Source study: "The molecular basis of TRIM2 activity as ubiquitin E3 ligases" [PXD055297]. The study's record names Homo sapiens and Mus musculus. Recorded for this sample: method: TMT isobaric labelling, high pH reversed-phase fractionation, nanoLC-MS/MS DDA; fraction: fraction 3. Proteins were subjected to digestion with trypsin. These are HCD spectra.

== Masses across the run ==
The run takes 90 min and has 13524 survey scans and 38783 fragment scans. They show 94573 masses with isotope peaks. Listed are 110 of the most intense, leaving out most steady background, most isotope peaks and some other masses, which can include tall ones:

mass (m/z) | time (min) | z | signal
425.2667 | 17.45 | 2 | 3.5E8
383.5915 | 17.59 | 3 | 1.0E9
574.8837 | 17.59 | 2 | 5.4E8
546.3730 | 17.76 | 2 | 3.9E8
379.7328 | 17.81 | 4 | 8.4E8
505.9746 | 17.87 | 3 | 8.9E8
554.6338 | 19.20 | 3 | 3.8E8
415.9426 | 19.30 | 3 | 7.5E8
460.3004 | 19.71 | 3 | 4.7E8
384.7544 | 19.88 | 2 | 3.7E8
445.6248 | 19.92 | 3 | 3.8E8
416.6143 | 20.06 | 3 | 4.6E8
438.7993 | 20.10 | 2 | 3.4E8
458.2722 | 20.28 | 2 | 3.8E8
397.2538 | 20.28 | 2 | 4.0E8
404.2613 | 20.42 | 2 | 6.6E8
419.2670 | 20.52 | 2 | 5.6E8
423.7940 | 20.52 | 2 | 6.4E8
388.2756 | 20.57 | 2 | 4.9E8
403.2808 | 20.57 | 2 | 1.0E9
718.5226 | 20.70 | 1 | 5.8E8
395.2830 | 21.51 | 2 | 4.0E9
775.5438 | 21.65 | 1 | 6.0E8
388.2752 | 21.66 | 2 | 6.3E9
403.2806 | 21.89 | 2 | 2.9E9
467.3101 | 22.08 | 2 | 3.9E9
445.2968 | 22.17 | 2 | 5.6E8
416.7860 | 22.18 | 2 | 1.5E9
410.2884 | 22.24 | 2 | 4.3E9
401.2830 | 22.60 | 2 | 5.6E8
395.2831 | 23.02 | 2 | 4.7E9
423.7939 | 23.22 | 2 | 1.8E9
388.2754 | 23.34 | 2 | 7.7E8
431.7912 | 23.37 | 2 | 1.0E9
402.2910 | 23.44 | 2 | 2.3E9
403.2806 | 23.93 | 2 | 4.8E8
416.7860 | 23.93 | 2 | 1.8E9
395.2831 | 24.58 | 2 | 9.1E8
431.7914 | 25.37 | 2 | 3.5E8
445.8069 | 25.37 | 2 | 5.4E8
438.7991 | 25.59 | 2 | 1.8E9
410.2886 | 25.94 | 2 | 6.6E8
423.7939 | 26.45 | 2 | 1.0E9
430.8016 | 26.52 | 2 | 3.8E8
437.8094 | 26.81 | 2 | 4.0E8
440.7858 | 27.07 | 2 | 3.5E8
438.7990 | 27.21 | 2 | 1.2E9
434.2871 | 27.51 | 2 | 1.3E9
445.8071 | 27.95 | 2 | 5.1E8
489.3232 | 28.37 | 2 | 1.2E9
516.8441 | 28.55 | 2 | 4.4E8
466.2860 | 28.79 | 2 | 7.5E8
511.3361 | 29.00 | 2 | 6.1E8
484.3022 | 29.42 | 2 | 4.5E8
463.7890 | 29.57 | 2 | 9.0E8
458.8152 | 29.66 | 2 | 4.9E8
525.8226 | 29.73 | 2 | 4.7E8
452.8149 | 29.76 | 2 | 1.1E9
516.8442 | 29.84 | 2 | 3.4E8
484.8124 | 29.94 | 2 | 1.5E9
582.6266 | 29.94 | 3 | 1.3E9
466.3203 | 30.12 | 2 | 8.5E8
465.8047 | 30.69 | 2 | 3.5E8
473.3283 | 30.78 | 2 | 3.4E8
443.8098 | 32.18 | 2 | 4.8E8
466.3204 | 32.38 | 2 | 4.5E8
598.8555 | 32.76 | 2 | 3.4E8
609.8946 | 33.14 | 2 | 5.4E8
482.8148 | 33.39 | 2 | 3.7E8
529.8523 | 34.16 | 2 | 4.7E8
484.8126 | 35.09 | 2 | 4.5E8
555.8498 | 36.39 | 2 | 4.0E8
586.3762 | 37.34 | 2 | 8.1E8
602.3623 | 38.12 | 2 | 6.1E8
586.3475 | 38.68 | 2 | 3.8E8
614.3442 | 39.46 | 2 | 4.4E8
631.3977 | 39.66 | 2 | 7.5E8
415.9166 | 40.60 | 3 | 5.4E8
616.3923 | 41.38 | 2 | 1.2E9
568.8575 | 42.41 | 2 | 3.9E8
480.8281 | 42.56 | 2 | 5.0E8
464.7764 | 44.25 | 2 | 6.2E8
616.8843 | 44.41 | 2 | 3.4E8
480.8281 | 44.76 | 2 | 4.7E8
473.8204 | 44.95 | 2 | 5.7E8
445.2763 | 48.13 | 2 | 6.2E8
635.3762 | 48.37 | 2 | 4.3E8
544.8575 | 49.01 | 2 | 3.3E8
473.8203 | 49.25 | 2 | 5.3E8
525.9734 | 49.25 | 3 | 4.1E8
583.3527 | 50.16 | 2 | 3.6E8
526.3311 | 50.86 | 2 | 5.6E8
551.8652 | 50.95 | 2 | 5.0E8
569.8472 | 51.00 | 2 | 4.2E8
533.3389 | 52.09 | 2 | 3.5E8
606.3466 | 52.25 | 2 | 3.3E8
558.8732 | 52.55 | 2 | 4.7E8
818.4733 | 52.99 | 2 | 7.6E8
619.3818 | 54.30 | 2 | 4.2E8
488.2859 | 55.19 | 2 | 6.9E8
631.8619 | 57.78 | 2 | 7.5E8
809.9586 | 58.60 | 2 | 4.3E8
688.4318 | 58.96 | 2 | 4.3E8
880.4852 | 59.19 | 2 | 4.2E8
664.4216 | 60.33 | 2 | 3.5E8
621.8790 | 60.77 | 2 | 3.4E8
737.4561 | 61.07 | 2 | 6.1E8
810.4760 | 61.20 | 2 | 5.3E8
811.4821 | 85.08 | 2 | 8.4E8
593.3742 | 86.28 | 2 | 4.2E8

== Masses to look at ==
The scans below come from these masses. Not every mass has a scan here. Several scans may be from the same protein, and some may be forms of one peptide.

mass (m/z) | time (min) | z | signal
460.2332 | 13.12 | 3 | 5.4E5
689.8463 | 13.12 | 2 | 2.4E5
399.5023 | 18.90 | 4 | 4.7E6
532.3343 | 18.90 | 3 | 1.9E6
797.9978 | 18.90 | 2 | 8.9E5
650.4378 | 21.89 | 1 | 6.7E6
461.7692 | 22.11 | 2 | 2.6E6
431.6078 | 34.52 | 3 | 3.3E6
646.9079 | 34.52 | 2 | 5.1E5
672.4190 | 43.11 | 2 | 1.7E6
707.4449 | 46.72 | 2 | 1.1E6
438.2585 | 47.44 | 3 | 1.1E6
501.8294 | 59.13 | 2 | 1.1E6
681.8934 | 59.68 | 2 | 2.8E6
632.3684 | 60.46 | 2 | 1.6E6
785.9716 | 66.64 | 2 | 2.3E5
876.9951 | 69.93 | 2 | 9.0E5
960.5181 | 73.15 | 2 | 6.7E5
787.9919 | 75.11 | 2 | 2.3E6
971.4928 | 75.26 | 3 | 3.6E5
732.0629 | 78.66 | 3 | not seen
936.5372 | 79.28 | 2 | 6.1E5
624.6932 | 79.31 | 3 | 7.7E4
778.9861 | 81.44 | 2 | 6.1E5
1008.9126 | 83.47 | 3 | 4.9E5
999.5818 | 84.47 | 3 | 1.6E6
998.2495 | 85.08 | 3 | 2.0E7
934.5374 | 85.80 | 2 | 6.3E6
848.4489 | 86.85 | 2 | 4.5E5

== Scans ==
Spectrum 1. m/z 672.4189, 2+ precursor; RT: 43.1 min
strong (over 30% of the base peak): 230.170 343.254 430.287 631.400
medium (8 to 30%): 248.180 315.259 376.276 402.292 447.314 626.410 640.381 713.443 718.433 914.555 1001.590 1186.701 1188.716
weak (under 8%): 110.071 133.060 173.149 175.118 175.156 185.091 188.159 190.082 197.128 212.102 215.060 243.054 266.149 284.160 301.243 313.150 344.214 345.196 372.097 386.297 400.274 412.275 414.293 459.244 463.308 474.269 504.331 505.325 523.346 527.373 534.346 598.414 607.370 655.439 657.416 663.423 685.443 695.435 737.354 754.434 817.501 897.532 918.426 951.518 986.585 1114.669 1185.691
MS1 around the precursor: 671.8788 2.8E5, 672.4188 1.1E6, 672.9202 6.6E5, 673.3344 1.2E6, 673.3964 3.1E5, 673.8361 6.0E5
Fragment ions:
mz,ion
376.276,y1+ +K[TMT6plex]
447.314,y2+ +A
534.346,y3+ +S
631.400,y4+ +P
718.433,y5+ +S
817.501,y6+ +V
914.555,y7+ +P
1001.590,y8+ +S
343.254,b1+ +[TMT6plex]-L
430.287,b2+ +S
626.410,b4+ +PV
713.443,b5+ +S
897.532,b7+ +PS
412.275,b2-H2O+
695.435,b5-H2O+
315.259,a1+
402.292,a2+
598.414,a4+
685.443,a5+
663.423,p-H2O++
185.091,internal SP
197.128,internal PV
266.149,internal SPV-H2O
284.160,internal SPV
230.170,intact tag
Sequences that fit:
#1 [TMT6plex]-LSPVSPSAK[TMT6plex] (0.99)

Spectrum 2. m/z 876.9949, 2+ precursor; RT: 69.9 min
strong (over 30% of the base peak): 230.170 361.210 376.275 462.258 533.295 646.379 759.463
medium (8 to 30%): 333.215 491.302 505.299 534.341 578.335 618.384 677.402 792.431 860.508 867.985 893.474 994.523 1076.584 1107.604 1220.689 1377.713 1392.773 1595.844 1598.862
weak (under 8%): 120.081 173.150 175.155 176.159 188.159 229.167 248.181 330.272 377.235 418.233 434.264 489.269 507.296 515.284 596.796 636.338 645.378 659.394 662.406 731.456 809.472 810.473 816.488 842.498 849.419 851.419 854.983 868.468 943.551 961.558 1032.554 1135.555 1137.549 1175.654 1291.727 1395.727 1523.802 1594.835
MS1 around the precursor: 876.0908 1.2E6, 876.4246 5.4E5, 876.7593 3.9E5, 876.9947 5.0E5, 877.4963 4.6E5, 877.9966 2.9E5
Fragment ions:
mz,ion
376.275,y1+ +K[TMT6plex]
491.302,y2+ +D
578.335,y3+ +S
677.402,y4+ +V
792.431,y5+ +D
893.474,y6+ +T
994.523,y7+ +T
1107.604,y8+ +L
1220.689,y9+ +I
1291.727,y10+ +A
1392.773,y11+ +T
361.210,b1+ +[TMT6plex]-M
462.258,b2+ +T
533.295,b3+ +A
646.379,b4+ +I
759.463,b5+ +L
860.508,b6+ +T
961.558,b7+ +T
1076.584,b8+ +D
1175.654,b9+ +V
1377.713,b11+ +SD
659.394,y4-H2O+
515.284,b3-H2O+
842.498,b6-H2O+
943.551,b7-H2O+
333.215,a1+
434.264,a2+
505.299,a3+
618.384,a4+
867.985,p-H2O++
230.170,intact tag
Sequences that fit:
#1 [TMT6plex]-MTAILTTDVSDK[TMT6plex] (0.99)

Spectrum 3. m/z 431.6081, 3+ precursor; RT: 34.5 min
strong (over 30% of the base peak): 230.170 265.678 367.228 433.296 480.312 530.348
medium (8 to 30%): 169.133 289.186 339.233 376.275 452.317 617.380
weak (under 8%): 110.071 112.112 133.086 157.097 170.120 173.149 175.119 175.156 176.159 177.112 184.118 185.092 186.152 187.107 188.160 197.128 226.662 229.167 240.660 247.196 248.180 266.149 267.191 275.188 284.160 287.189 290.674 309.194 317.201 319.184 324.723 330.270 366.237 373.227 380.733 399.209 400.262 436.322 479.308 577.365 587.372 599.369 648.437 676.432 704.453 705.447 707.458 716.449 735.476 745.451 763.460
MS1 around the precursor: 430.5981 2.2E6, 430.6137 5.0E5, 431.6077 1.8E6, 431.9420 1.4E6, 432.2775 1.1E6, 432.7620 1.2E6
Fragment ions:
mz,ion
376.275,y1+ +K[TMT6plex]
433.296,y2+ +G
530.348,y3+ +P
265.678,y3++
617.380,y4+ +S
309.194,y4++
716.449,y5+ +V
367.228,b1+ +[TMT6plex]-H
184.118,b1++
480.312,b2+ +L
240.660,b2++
577.365,b3+ +P
289.186,b3++
676.432,b4+ +V
763.460,b5+ +S
599.369,y4-H2O+
745.451,b5-H2O+
373.227,b5-H2O++
339.233,a1+
452.317,a2+
648.437,a4+
157.097,internal SP-CO
169.133,internal PV-CO
185.092,internal SP
187.107,internal VS
197.128,internal PV
266.149,internal PVS-H2O
284.160,internal PVS
110.071,immonium H
230.170,intact tag
Sequences that fit:
#1 [TMT6plex]-HLPVSPGK[TMT6plex] (0.99)

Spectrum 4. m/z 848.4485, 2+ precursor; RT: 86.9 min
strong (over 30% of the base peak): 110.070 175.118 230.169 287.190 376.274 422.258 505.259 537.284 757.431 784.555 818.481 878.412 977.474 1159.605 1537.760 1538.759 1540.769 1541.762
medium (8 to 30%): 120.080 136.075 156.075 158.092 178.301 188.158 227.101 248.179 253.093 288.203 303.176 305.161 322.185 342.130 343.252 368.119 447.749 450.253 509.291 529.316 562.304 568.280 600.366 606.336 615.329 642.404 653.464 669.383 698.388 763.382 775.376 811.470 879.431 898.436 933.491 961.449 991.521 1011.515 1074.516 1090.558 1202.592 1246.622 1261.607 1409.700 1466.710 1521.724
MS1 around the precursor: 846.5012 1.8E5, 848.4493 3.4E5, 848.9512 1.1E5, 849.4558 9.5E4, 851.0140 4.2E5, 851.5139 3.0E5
Fragment ions:
mz,ion
175.118,y1+ +R
322.185,y2+ +F
606.336,y5+ +GNI
818.481,y7+ +VI
1159.605,y10+ +PED
1246.622,y11+ +S
1409.700,y12+ +Y
287.190,b1+ +[TMT6plex]-G
450.253,b2+ +Y
537.284,b3+ +S
763.382,b5+ +PE
878.412,b6+ +D
977.474,b7+ +V
1090.558,b8+ +I
1261.607,b10+ +GN
158.092,y1-NH3+
305.161,y2-NH3+
422.258,a2+
509.291,a3+
227.101,internal PE
342.130,internal PED
120.080,immonium F
136.075,immonium Y
230.169,intact tag
Sequences that fit:
#1 [TMT6plex]-GYSPEDVIGNIFR (0.99)

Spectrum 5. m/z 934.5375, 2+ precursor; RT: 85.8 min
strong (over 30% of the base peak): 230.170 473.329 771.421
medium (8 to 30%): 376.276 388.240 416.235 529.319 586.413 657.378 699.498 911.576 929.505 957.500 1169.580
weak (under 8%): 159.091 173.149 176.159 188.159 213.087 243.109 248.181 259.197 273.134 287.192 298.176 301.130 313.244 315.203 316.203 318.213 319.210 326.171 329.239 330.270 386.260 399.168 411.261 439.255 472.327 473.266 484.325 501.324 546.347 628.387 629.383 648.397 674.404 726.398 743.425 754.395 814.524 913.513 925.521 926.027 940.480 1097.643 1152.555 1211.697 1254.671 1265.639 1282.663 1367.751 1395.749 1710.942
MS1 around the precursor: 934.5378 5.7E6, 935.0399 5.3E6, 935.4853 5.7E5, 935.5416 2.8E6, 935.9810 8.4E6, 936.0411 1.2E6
Fragment ions:
mz,ion
376.276,y1+ +K[TMT6plex]
473.329,y2+ +P
586.413,y3+ +L
699.498,y4+ +L
814.524,y5+ +D
911.576,y6+ +P
1211.697,y8+ +NW
287.192,b1+ +[TMT6plex]-G
416.235,b2+ +E
529.319,b3+ +L
657.378,b4+ +Q
771.421,b5+ +N
957.500,b6+ +W
1169.580,b8+ +PD
1282.663,b9+ +L
1395.749,b10+ +L
754.395,b5-NH3+
940.480,b6-NH3+
1152.555,b8-NH3+
1265.639,b9-NH3+
259.197,a1+
388.240,a2+
501.324,a3+
629.383,a4+
743.425,a5+
929.505,a6+
1254.671,a9+
1367.751,a10+
926.027,p-NH3++
213.087,internal PD
243.109,internal QN
273.134,internal NW-CO
301.130,internal NW
326.171,internal PDL
399.168,internal WPD
439.255,internal PDLL
159.091,immonium W
230.170,intact tag
Sequences that fit:
#1 [TMT6plex]-GELQNWPDLLPK[TMT6plex] (0.99)

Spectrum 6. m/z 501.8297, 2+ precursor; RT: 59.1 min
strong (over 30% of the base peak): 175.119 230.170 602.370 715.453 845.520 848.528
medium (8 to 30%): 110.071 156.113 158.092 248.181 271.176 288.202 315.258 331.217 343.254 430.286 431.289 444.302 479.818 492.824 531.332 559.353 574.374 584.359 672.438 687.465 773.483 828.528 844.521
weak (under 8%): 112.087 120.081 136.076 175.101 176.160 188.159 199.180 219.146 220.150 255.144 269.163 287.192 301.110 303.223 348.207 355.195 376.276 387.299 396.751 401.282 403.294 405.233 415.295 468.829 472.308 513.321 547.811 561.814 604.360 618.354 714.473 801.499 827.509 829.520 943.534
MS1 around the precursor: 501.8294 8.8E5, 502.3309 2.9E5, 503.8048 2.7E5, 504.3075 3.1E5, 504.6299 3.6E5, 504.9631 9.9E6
Fragment ions:
mz,ion
175.119,y1+ +R
288.202,y2+ +L
401.282,y3+ +I
559.353,y5+ +SA
672.438,y6+ +L
331.217,b1+ +[TMT6plex]-T
444.302,b2+ +L
531.332,b3+ +S
602.370,b4+ +A
715.453,b5+ +I
828.528,b6+ +L
158.092,y1-NH3+
271.176,y2-NH3+
513.321,b3-H2O+
584.359,b4-H2O+
303.223,a1+
574.374,a4+
492.824,p-H2O++
112.087,immonium R-NH3
230.170,intact tag
Sequences that fit:
#1 [TMT6plex]-TLSAILR (0.95)

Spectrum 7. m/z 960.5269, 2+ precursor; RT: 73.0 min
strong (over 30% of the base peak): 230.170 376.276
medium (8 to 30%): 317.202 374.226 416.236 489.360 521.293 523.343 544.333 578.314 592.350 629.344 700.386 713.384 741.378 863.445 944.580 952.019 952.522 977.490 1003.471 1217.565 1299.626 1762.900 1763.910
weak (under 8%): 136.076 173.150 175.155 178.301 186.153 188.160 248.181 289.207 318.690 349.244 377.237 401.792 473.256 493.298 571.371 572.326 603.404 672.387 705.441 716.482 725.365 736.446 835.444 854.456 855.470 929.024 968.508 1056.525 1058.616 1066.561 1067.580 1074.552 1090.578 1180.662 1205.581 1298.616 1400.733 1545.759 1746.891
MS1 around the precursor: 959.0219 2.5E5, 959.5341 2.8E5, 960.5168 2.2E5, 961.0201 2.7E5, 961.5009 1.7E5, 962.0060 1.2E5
Fragment ions:
mz,ion
376.276,y1+ +K[TMT6plex]
523.343,y2+ +F
736.446,y4+ +NV
952.522,y6+ +SE
1066.561,y7+ +N
700.386,y10++ +GYI
317.202,b1+ +[TMT6plex]-S
374.226,b2+ +G
521.293,b3+ +F
578.314,b4+ +G
741.378,b5+ +Y
854.456,b6+ +I
968.508,b7+ +N
1298.616,b10+ +SEN
289.207,a1+
493.298,a3+
713.384,a5+
952.019,p-NH3++
136.076,immonium Y
230.170,intact tag
1299.626,b10+ 13C
Sequences that fit:
#1 [TMT6plex]-SGFGYINSENVFK[TMT6plex] (0.90)

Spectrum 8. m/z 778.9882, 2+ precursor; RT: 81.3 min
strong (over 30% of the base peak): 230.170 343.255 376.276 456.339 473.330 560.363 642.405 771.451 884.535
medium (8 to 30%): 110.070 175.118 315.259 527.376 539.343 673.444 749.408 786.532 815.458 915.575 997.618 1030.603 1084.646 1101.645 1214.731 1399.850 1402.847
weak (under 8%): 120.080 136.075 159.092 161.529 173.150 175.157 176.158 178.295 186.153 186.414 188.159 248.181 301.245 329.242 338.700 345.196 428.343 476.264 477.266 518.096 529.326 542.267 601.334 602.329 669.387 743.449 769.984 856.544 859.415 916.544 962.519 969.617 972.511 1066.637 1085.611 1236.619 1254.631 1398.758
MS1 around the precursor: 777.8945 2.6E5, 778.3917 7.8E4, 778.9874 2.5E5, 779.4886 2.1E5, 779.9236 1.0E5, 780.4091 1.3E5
Fragment ions:
mz,ion
376.276,y1+ +K[TMT6plex]
473.330,y2+ +P
560.363,y3+ +S
673.444,y4+ +I
786.532,y5+ +L
915.575,y6+ +E
1030.603,y7+ +D
1101.645,y8+ +A
1214.731,y9+ +L
343.255,b1+ +[TMT6plex]-L
456.339,b2+ +L
527.376,b3+ +A
642.405,b4+ +D
771.451,b5+ +E
884.535,b6+ +L
997.618,b7+ +I
1084.646,b8+ +S
1066.637,b8-H2O+
315.259,a1+
428.343,a2+
743.449,a5+
856.544,a6+
969.617,a7+
769.984,p-H2O++
230.170,intact tag
Sequences that fit:
#1 [TMT6plex]-LLADELISPK[TMT6plex] (0.99)

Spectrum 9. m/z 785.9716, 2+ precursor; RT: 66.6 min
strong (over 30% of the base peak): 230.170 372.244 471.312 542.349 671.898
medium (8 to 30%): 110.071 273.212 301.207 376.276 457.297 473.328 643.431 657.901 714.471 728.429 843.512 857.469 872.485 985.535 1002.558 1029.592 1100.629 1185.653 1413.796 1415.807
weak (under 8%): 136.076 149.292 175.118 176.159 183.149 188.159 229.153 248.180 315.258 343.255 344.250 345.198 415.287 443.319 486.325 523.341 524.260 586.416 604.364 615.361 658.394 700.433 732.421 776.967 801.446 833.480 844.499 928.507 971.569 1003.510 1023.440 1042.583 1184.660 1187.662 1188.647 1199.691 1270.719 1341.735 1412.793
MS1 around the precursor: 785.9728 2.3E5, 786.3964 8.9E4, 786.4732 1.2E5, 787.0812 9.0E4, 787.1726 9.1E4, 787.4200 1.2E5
Fragment ions:
mz,ion
229.153,y2+ +PL
586.416,y3+ +K[TMT6plex]
643.431,y4+ +G
714.471,y5+ +A
843.512,y6+ +E
1029.592,y7+ +W
1100.629,y8+ +A
1199.691,y9+ +V
301.207,b1+ +[TMT6plex]-A
372.244,b2+ +A
471.312,b3+ +V
542.349,b4+ +A
728.429,b5+ +W
857.469,b6+ +E
928.507,b7+ +A
985.535,b8+ +G
671.898,b9++ +K[TMT6plex]
273.212,a1+
344.250,a2+
443.319,a3+
700.433,a5+
776.967,p-H2O++
415.287,internal GK[TMT6plex]
486.325,internal AGK[TMT6plex]
615.361,internal EAGK[TMT6plex]
230.170,intact tag
Sequences that fit:
#1 [TMT6plex]-AAVAWEAGK[TMT6plex]PL (0.99)

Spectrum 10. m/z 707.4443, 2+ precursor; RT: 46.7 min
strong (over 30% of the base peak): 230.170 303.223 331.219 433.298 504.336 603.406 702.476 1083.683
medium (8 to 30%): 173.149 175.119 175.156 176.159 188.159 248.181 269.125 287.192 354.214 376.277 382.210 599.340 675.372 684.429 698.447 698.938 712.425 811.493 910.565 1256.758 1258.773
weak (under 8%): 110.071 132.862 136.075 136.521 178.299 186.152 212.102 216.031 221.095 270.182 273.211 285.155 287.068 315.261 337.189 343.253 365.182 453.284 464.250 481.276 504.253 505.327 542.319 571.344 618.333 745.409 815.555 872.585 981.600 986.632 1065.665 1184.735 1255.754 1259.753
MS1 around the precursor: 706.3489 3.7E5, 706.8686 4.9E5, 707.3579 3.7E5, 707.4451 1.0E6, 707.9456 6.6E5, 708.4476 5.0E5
Fragment ions:
mz,ion
376.277,y1+ +K[TMT6plex]
433.298,y2+ +G
504.336,y3+ +A
603.406,y4+ +V
702.476,y5+ +V
815.555,y6+ +I
872.585,y7+ +G
986.632,y8+ +N
1083.683,y9+ +P
331.219,b1+ +[TMT6plex]-T
542.319,b3+ +PN
599.340,b4+ +G
712.425,b5+ +I
811.493,b6+ +V
910.565,b7+ +V
981.600,b8+ +A
303.223,a1+
571.344,a4+
684.429,a5+
698.447,p-H2O++
698.938,p-NH3++
269.125,internal PNG
270.182,internal GIV
285.155,internal NGI
382.210,internal PNGI
481.276,internal PNGIV
230.170,intact tag
Sequences that fit:
#1 [TMT6plex]-TPNGIVVAGK[TMT6plex] (0.99)

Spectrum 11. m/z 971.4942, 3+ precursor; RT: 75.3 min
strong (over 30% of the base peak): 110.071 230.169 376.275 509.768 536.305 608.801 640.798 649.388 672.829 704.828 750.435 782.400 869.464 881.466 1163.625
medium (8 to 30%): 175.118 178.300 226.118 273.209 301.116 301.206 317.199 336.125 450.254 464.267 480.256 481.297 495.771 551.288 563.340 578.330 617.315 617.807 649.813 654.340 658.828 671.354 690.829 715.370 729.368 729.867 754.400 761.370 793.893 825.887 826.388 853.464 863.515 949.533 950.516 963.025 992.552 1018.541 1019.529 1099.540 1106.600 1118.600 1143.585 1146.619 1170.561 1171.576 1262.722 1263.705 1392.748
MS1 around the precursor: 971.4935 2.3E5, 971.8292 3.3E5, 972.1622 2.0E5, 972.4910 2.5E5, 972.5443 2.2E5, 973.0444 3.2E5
Fragment ions:
mz,ion
376.275,y1+ +K[TMT6plex]
536.305,y2+ +C[Carbamidomethyl]
649.388,y3+ +L
750.435,y4+ +T
863.515,y5+ +L
992.552,y6+ +E
1106.600,y7+ +N
1163.625,y8+ +G
301.206,b1+ +[TMT6plex]-A
464.267,b2+ +Y
654.340,b3+ +W[Trp->Kynurenin]
782.400,b4+ +Q
881.466,b5+ +V
1018.541,b6+ +H
509.768,b6++
640.798,b8++ +M[Oxidation]D
704.828,b9++ +Q
761.370,b10++ +L
825.887,b11++ +E
273.209,a1+
754.400,a4+
301.116,internal GNE
110.071,immonium H
230.169,intact tag
826.388,b11++ 13C
Sequences that fit:
#1 [TMT6plex]-AYW[Trp->Kynurenin]QVHM[Oxidation]DQLEVGNELTLC[Carbamidomethyl]K[TMT6plex] (0.90)

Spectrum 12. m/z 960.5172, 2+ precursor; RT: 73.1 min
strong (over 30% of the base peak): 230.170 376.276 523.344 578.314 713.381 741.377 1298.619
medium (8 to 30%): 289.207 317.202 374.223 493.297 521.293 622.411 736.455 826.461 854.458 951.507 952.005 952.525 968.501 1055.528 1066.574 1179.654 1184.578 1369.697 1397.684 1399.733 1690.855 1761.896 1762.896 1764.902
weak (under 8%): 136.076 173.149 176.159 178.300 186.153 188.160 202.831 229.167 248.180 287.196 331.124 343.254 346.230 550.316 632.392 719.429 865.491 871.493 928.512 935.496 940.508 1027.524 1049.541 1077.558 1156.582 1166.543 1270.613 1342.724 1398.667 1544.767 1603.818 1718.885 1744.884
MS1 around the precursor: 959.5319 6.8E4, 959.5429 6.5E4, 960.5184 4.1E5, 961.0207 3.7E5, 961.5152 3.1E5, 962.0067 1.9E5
Same precursor as scan 7 and at about the same time. The peaks in common include that scan's b6+, b7+, b10+, y1+, y2+, y4+, y6+ and y7+.
Fragment ions:
mz,ion
376.276,y1+ +K[TMT6plex]
523.344,y2+ +F
622.411,y3+ +V
736.455,y4+ +N
865.491,y5+ +E
952.525,y6+ +S
1066.574,y7+ +N
1179.654,y8+ +I
1342.724,y9+ +Y
1399.733,y10+ +G
1603.818,y12+ +GF
317.202,b1+ +[TMT6plex]-S
374.223,b2+ +G
521.293,b3+ +F
578.314,b4+ +G
741.377,b5+ +Y
854.458,b6+ +I
968.501,b7+ +N
1055.528,b8+ +S
1184.578,b9+ +E
1298.619,b10+ +N
1397.684,b11+ +V
1544.767,b12+ +F
719.429,y4-NH3+
935.496,y6-NH3+
1049.541,y7-NH3+
289.207,a1+
346.230,a2+
493.297,a3+
550.316,a4+
713.381,a5+
826.461,a6+
940.508,a7+
1156.582,a9+
1369.697,a11+
951.507,p-H2O++
952.005,p-NH3++
331.124,internal NSE
136.076,immonium Y
230.170,intact tag
Sequences that fit:
#1 [TMT6plex]-SGFGYINSENVFK[TMT6plex] (0.99)

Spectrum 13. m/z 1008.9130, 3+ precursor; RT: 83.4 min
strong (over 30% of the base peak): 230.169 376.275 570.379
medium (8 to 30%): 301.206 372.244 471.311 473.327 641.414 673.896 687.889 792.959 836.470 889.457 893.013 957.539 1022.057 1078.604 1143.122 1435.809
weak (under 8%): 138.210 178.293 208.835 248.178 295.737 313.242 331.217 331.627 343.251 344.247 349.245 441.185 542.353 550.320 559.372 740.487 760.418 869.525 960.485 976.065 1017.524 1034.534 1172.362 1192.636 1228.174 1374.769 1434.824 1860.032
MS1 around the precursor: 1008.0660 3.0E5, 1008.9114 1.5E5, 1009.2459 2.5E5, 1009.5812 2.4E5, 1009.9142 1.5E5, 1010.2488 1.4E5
Against scan 9, this peptide measures about 1453.79 Da heavier. The peaks in common include scan 9's b1+, b2+, b3+ and b4+.
Fragment ions:
mz,ion
376.275,y1+ +K[TMT6plex]
473.327,y2+ +P
570.379,y3+ +P
641.414,y4+ +A
740.487,y5+ +V
869.525,y6+ +E
301.206,b1+ +[TMT6plex]-A
372.244,b2+ +A
471.311,b3+ +V
542.353,b4+ +A
760.418,b5+ +W[Dioxidation]
889.457,b6+ +E
960.485,b7+ +A
1017.524,b8+ +G
1374.769,b9+ +K[TMT6plex]
687.889,b9++
792.959,b11++ +PL
836.470,b12++ +S
893.013,b13++ +I
957.539,b14++ +E
1022.057,b15++ +E
1078.604,b16++ +I
1143.122,b17++ +E
1228.174,b19++ +VA
344.247,a2+
230.169,intact tag
Sequences that fit:
#1 [TMT6plex]-AAVAW[Dioxidation]EAGK[TMT6plex]PLSIEEIEVAPPK[TMT6plex] (0.90)

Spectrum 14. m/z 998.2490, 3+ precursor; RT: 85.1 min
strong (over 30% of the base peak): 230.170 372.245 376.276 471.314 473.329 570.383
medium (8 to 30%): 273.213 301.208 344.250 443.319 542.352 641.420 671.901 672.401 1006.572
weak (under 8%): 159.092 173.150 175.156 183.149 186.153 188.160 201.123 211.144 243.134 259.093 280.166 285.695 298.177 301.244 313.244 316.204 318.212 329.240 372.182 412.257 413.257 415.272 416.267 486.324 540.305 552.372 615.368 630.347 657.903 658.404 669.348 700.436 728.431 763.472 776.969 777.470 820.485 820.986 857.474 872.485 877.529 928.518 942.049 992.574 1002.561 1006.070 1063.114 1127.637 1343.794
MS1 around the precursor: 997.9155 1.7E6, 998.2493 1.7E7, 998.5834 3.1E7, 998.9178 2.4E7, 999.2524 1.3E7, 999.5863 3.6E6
Compared with scan 13, the neutral mass is about 31.99 Da lighter. Recurring here: that scan's b1+, b2+, b3+, b4+, y1+, y2+, y3+ and y4+. Moved by the same mass, divided by the ion's charge: scan 13's b5+ to 728.431, b6+ to 857.474, b9++ to 671.901, b11++ to 776.969, b12++ to 820.485.
Fragment ions:
mz,ion
376.276,y1+ +K[TMT6plex]
473.329,y2+ +P
570.383,y3+ +P
285.695,y3++
641.420,y4+ +A
301.208,b1+ +[TMT6plex]-A
372.245,b2+ +A
471.314,b3+ +V
542.352,b4+ +A
728.431,b5+ +W
857.474,b6+ +E
928.518,b7+ +A
671.901,b9++ +GK[TMT6plex]
776.969,b11++ +PL
820.485,b12++ +S
1006.070,b15++ +IEE
552.372,y3-H2O+
273.213,a1+
344.250,a2+
443.319,a3+
700.436,a5+
992.574,p-NH3+++
183.149,internal PL-CO
201.123,internal LS
211.144,internal PL
243.134,internal IE
259.093,internal EE
280.166,internal PLS-H2O
298.177,internal PLS
486.324,internal AGK[TMT6plex]
540.305,internal PLSIE
615.368,internal EAGK[TMT6plex]
669.348,internal PLSIEE
159.092,immonium W
230.170,intact tag
672.401,b9++ 13C
777.470,b11++ 13C
820.986,b12++ 13C
Sequences that fit:
#1 [TMT6plex]-AAVAWEAGK[TMT6plex]PLSIEEIEVAPPK[TMT6plex] (0.99)

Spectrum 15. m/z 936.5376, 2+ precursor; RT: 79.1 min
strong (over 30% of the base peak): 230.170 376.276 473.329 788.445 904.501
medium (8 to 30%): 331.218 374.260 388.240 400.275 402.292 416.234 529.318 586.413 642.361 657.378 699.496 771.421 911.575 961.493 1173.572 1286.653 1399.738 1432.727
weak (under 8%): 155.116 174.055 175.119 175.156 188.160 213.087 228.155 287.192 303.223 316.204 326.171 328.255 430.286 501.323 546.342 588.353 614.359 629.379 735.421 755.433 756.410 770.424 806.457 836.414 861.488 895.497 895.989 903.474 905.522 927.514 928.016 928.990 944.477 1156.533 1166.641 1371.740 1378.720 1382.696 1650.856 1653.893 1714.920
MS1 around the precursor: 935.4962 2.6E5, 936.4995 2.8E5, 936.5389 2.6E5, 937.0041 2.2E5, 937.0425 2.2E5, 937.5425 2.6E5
Relative to scan 5, this peptide measures about 4.00 Da heavier. Recurring here: that scan's b3+, b4+, b5+, y1+, y2+, y3+, y4+ and y6+. Moved by the same mass: scan 5's b6+ to 961.493, b8+ to 1173.572, b9+ to 1286.653, b10+ to 1399.738.
Fragment ions:
mz,ion
376.276,y1+ +K[TMT6plex]
473.329,y2+ +P
586.413,y3+ +L
699.496,y4+ +L
911.575,y6+ +PD
287.192,b1+ +[TMT6plex]-G
416.234,b2+ +E
529.318,b3+ +L
657.378,b4+ +Q
771.421,b5+ +N
961.493,b6+ +W[Trp->Kynurenin]
1173.572,b8+ +PD
1286.653,b9+ +L
1399.738,b10+ +L
388.240,a2+
501.323,a3+
629.379,a4+
1371.740,a10+
928.016,p-NH3++
213.087,internal PD
326.171,internal PDL
230.170,intact tag
Sequences that fit:
#1 [TMT6plex]-GELQNW[Trp->Kynurenin]PDLLPK[TMT6plex] (0.90)

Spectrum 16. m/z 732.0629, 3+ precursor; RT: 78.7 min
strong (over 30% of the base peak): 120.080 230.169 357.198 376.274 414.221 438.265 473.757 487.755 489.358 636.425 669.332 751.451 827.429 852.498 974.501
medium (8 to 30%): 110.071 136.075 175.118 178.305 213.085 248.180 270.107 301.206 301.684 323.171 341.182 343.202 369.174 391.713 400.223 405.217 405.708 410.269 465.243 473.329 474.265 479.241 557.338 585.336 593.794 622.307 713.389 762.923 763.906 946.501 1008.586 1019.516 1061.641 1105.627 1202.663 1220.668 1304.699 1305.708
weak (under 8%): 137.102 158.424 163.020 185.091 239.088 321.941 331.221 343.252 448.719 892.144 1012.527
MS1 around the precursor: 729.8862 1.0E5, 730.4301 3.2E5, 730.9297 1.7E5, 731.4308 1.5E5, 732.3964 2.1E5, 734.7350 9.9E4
Fragment ions:
mz,ion
376.274,y1+ +K[TMT6plex]
489.358,y2+ +I
636.425,y3+ +F
751.451,y4+ +D
852.498,y5+ +T
1008.586,y7+ +GV
1220.668,y9+ +PN[Deamidated]
301.206,b1+ +[TMT6plex]-A
438.265,b2+ +H
585.336,b3+ +F
713.389,b4+ +Q
357.198,b4++
827.429,b5+ +N
414.221,b5++
974.501,b6+ +F
487.755,b6++
593.794,b8++ +PN[Deamidated]
622.307,b9++ +G
1202.663,y9-H2O+
405.217,b5-H2O++
405.708,b5-NH3++
479.241,b6-NH3++
410.269,a2+
557.338,a3+
946.501,a6+
185.091,internal PN[Deamidated]-CO
213.085,internal PN[Deamidated]
270.107,internal PN[Deamidated]G
369.174,internal PN[Deamidated]GV
110.071,immonium H
120.080,immonium F
230.169,intact tag
Sequences that fit:
#1 [TMT6plex]-AHFQNFPN[Deamidated]GVTDFIK[TMT6plex] (0.98)

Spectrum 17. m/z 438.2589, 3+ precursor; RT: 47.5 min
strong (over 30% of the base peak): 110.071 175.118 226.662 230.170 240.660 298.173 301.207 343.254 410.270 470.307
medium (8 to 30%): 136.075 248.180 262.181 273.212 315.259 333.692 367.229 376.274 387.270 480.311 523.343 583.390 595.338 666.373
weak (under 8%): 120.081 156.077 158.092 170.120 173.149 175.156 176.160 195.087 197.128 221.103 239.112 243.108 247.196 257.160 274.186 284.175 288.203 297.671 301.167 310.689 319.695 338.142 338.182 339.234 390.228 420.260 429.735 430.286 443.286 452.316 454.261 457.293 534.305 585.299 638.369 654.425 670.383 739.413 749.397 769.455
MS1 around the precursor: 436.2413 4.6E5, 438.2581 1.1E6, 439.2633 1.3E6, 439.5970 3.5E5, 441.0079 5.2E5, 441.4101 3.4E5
Fragment ions:
mz,ion
175.118,y1+ +R
274.186,y2+ +V
387.270,y3+ +I
534.305,y4+ +M[Oxidation]
343.254,b1+ +[TMT6plex]-L
480.311,b2+ +H
240.660,b2++
595.338,b3+ +D
298.173,b3++
666.373,b4+ +A
333.692,b4++
158.092,y1-NH3+
257.160,y2-NH3+
470.307,y4-CH4SO+
583.390,y5-CH4SO+
654.425,y6-CH4SO+
769.455,y7-CH4SO+
315.259,a1+
452.316,a2+
110.071,immonium H
230.170,intact tag
Sequences that fit:
#1 [TMT6plex]-LHDAIM[Oxidation]IVR (0.99)

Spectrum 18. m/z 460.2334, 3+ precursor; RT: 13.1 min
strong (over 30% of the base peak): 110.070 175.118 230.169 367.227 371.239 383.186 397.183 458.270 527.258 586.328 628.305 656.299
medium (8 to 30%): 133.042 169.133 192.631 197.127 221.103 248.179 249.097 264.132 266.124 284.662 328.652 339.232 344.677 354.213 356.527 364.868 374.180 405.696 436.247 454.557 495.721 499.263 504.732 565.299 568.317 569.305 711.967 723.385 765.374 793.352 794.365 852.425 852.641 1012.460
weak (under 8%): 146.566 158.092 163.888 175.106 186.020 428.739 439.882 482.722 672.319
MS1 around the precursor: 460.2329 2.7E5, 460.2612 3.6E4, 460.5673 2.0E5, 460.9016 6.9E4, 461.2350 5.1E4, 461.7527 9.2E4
Fragment ions:
mz,ion
175.118,y1+ +R
371.239,y3+ +PV
458.270,y4+ +S
586.328,y5+ +Q
723.385,y6+ +H
852.425,y7+ +E
1012.460,y8+ +C[Carbamidomethyl]
367.227,b1+ +[TMT6plex]-H
527.258,b2+ +C[Carbamidomethyl]
264.132,b2++
656.299,b3+ +E
328.652,b3++
793.352,b4+ +H
397.183,b4++
504.732,b6++ +QS
158.092,y1-NH3+
354.213,y3-NH3+
568.317,y5-H2O+
569.305,y5-NH3+
284.662,y5-H2O++
495.721,b6-H2O++
339.232,a1+
499.263,a2+
628.305,a3+
454.557,p-NH3+++
169.133,internal PV-CO
197.127,internal PV
266.124,internal HQ
110.070,immonium H
133.042,immonium C(cam)
230.169,intact tag
Sequences that fit:
#1 [TMT6plex]-HC[Carbamidomethyl]EHQSPVR (0.99)

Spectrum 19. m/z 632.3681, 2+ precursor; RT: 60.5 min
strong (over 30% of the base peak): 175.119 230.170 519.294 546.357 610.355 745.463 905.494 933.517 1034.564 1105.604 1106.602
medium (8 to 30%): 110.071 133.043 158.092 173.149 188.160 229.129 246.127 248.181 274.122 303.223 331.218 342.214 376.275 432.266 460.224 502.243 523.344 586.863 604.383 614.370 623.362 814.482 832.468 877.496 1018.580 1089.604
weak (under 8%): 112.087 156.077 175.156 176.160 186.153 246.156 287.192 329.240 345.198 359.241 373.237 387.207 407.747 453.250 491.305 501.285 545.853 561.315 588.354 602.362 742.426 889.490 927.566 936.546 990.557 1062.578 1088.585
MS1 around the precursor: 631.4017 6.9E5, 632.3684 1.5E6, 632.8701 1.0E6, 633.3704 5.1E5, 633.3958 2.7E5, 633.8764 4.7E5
Fragment ions:
mz,ion
175.119,y1+ +R
246.156,y2+ +A
359.241,y3+ +L
832.468,y7+
933.517,y8+ +T
331.218,b1+ +[TMT6plex]-T
432.266,b2+ +T
519.294,b3+ +S
745.463,b5+ +IL
905.494,b6+ +C[Carbamidomethyl]
1018.580,b7+ +L
1089.604,b8+ +A
158.092,y1-NH3+
229.129,y2-NH3+
342.214,y3-NH3+
502.243,y4-NH3+
501.285,b3-H2O+
614.370,b4-H2O+
303.223,a1+
491.305,a3+
877.496,a6+
623.362,p-H2O++
246.127,internal LC[Carbamidomethyl]-CO
274.122,internal LC[Carbamidomethyl]
387.207,internal ILC[Carbamidomethyl]
112.087,immonium R-NH3
133.043,immonium C(cam)
230.170,intact tag
Sequences that fit:
#1 [TMT6plex]-TTSILC[Carbamidomethyl]LAR (0.99)

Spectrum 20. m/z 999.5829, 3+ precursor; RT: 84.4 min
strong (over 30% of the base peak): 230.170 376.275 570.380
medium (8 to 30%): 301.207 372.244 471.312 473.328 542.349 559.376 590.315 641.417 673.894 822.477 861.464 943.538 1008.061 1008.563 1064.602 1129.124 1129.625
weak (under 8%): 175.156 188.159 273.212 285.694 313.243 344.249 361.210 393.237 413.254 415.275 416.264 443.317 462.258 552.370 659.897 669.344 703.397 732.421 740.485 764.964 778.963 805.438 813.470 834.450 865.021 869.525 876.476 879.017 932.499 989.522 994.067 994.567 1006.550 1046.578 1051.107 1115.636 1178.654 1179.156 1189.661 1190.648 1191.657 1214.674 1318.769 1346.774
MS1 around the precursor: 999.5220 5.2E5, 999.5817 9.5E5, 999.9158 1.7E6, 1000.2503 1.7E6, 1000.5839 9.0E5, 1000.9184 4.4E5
Relative to scan 14, the neutral mass is about 4.00 Da heavier. The peaks in common include scan 14's b2+, b3+, b4+, y1+, y2+, y3+, y3++ and y4+. Shifted by that mass, divided by the ion's charge: that scan's b5+ to 732.421, b6+ to 861.464, b7+ to 932.499, b9++ to 673.894, b11++ to 778.963.
Fragment ions:
mz,ion
376.275,y1+ +K[TMT6plex]
473.328,y2+ +P
570.380,y3+ +P
285.694,y3++
641.417,y4+ +A
740.485,y5+ +V
869.525,y6+ +E
301.207,b1+ +[TMT6plex]-A
372.244,b2+ +A
471.312,b3+ +V
542.349,b4+ +A
732.421,b5+ +W[Trp->Kynurenin]
861.464,b6+ +E
932.499,b7+ +A
989.522,b8+ +G
1346.774,b9+ +K[TMT6plex]
673.894,b9++
778.963,b11++ +PL
822.477,b12++ +S
879.017,b13++ +I
943.538,b14++ +E
1008.061,b15++ +E
1064.602,b16++ +I
1129.124,b17++ +E
1178.654,b18++ +V
552.370,y3-H2O+
813.470,b12-H2O++
273.212,a1+
344.249,a2+
443.317,a3+
669.344,internal PLSIEE
230.170,intact tag
1008.563,b15++ 13C
1129.625,b17++ 13C
1179.156,b18++ 13C
Sequences that fit:
#1 [TMT6plex]-AAVAW[Trp->Kynurenin]EAGK[TMT6plex]PLSIEEIEVAPPK[TMT6plex] (0.90)

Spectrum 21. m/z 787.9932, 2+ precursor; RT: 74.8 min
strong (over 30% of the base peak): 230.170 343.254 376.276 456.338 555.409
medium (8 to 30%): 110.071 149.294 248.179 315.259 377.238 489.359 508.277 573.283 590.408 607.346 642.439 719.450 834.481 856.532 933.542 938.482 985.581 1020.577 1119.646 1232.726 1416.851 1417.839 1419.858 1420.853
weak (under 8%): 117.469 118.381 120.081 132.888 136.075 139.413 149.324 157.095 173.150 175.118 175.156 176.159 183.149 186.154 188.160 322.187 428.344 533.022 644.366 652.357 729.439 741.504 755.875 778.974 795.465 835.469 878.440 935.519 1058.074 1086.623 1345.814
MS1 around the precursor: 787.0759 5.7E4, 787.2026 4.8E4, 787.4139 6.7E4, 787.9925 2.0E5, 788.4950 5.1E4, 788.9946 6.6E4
Fragment ions:
mz,ion
376.276,y1+ +K[TMT6plex]
489.359,y2+ +I
590.408,y3+ +T
719.450,y4+ +E
834.481,y5+ +D
933.542,y6+ +V
1020.577,y7+ +S
1119.646,y8+ +V
1232.726,y9+ +I
343.254,b1+ +[TMT6plex]-L
456.338,b2+ +I
555.409,b3+ +V
642.439,b4+ +S
741.504,b5+ +V
856.532,b6+ +D
985.581,b7+ +E
1086.623,b8+ +T
315.259,a1+
428.344,a2+
230.170,intact tag
Sequences that fit:
#1 [TMT6plex]-LIVSVDETIK[TMT6plex] (0.99)

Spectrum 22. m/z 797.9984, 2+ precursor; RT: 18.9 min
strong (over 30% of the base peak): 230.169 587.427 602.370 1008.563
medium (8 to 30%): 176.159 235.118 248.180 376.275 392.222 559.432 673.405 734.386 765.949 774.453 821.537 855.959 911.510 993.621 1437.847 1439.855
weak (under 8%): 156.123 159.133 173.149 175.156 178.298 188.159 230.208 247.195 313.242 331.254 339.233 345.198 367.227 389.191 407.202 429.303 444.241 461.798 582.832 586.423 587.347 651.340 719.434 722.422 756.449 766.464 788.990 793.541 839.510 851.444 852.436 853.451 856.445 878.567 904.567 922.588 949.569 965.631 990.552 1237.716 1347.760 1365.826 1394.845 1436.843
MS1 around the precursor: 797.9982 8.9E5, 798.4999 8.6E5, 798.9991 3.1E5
Fragment ions:
mz,ion
376.275,y1+ +K[TMT6plex]
602.370,y3+ +PE
673.405,y4+ +A
774.453,y5+ +T
911.510,y6+ +H
1008.563,y7+ +P
587.427,b1+ +[TMT6plex]-K[TMT6plex]
821.537,b3+ +PH
922.588,b4+ +T
461.798,b4++
993.621,b5+ +A
756.449,y5-H2O+
990.552,y7-H2O+
904.567,b4-H2O+
559.432,a1+
793.541,a3+
965.631,a5+
788.990,p-H2O++
235.118,internal PH
407.202,internal PHTA
230.169,intact tag
Sequences that fit:
#1 [TMT6plex]-K[TMT6plex]PHTAPEK[TMT6plex] (0.99)

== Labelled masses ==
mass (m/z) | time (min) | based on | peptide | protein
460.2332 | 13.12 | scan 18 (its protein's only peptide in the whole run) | [TMT6plex]-HC[Carbamidomethyl]EHQSPVR | Usp30 (rests on one peptide)
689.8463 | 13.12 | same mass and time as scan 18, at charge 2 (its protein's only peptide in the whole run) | [TMT6plex]-HC[Carbamidomethyl]EHQSPVR | Usp30 (rests on one peptide)
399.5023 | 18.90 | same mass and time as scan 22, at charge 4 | [TMT6plex]-K[TMT6plex]PHTAPEK[TMT6plex] | Ank2
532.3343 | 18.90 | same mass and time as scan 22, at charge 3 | [TMT6plex]-K[TMT6plex]PHTAPEK[TMT6plex] | Ank2
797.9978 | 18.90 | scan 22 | [TMT6plex]-K[TMT6plex]PHTAPEK[TMT6plex] | Ank2
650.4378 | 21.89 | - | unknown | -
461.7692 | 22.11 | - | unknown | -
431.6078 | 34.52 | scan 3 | [TMT6plex]-HLPVSPGK[TMT6plex] | Ank2
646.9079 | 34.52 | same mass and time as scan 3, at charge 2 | [TMT6plex]-HLPVSPGK[TMT6plex] | Ank2
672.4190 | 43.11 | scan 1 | [TMT6plex]-LSPVSPSAK[TMT6plex] | Ank2
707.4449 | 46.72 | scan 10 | [TMT6plex]-TPNGIVVAGK[TMT6plex] | Phkb
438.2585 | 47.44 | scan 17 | [TMT6plex]-LHDAIM[Oxidation]IVR | Cct7
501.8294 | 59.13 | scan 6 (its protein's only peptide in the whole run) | [TMT6plex]-TLSAILR | Rpp14 (rests on one peptide)
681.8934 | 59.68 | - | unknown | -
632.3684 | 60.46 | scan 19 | [TMT6plex]-TTSILC[Carbamidomethyl]LAR | Rfc2
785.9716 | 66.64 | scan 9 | [TMT6plex]-AAVAWEAGK[TMT6plex]PL | Adh5
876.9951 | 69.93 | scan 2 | [TMT6plex]-MTAILTTDVSDK[TMT6plex] | Ank2
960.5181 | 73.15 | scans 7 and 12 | [TMT6plex]-SGFGYINSENVFK[TMT6plex] | Rfc2
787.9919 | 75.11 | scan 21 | [TMT6plex]-LIVSVDETIK[TMT6plex] | Cct7
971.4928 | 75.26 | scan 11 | [TMT6plex]-AYW[Trp->Kynurenin]QVHM[Oxidation]DQLEVGNELTLC[Carbamidomethyl]K[TMT6plex] | Ctsd
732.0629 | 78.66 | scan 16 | [TMT6plex]-AHFQNFPN[Deamidated]GVTDFIK[TMT6plex] | Tnpo1
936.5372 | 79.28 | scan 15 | [TMT6plex]-GELQNW[Trp->Kynurenin]PDLLPK[TMT6plex] | Tnpo1
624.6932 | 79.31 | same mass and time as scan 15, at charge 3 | [TMT6plex]-GELQNW[Trp->Kynurenin]PDLLPK[TMT6plex] | Tnpo1
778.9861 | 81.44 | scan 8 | [TMT6plex]-LLADELISPK[TMT6plex] | Phkb
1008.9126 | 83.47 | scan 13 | [TMT6plex]-AAVAW[Dioxidation]EAGK[TMT6plex]PLSIEEIEVAPPK[TMT6plex] | Adh5
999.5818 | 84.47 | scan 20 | [TMT6plex]-AAVAW[Trp->Kynurenin]EAGK[TMT6plex]PLSIEEIEVAPPK[TMT6plex] | Adh5
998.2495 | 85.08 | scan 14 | [TMT6plex]-AAVAWEAGK[TMT6plex]PLSIEEIEVAPPK[TMT6plex] | Adh5
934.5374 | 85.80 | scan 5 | [TMT6plex]-GELQNWPDLLPK[TMT6plex] | Tnpo1
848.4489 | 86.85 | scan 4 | [TMT6plex]-GYSPEDVIGNIFR | Rfc2

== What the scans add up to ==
- Scans 1, 2, 3 and 22: 4 peptides of Ankyrin-2 (Ank2, Q8C8R3). These scans cover residues 1484-1495, 1620-1627, 1815-1823 and 1921-1928 of its 3898 residues.
- Scans 4, 7, 12 and 19: 3 peptides of Replication factor C subunit 2 (Rfc2, Q9WUK4). These scans cover residues 78-86, 236-248 and 284-296 of its 349 residues.
- Scans 5, 15 and 16: 2 peptides of Transportin-1 (Tnpo1, Q8BFY9). These scans cover residues 86-100 and 129-140 of its 898 residues.
- Scans 8 and 10: 2 peptides of Phosphorylase b kinase regulatory subunit beta (Phkb, Q7TSH2). These scans cover residues 445-454 and 944-953 of its 1085 residues.
- Scans 9, 13, 14 and 20: 2 peptides of Alcohol dehydrogenase class-3 (Adh5, P28474). These scans cover residues 10-31 of its 374 residues.
- Scans 17 and 21: 2 peptides of T-complex protein 1 subunit eta (Cct7, P80313). These scans cover residues 389-397 and 512-521 of its 544 residues.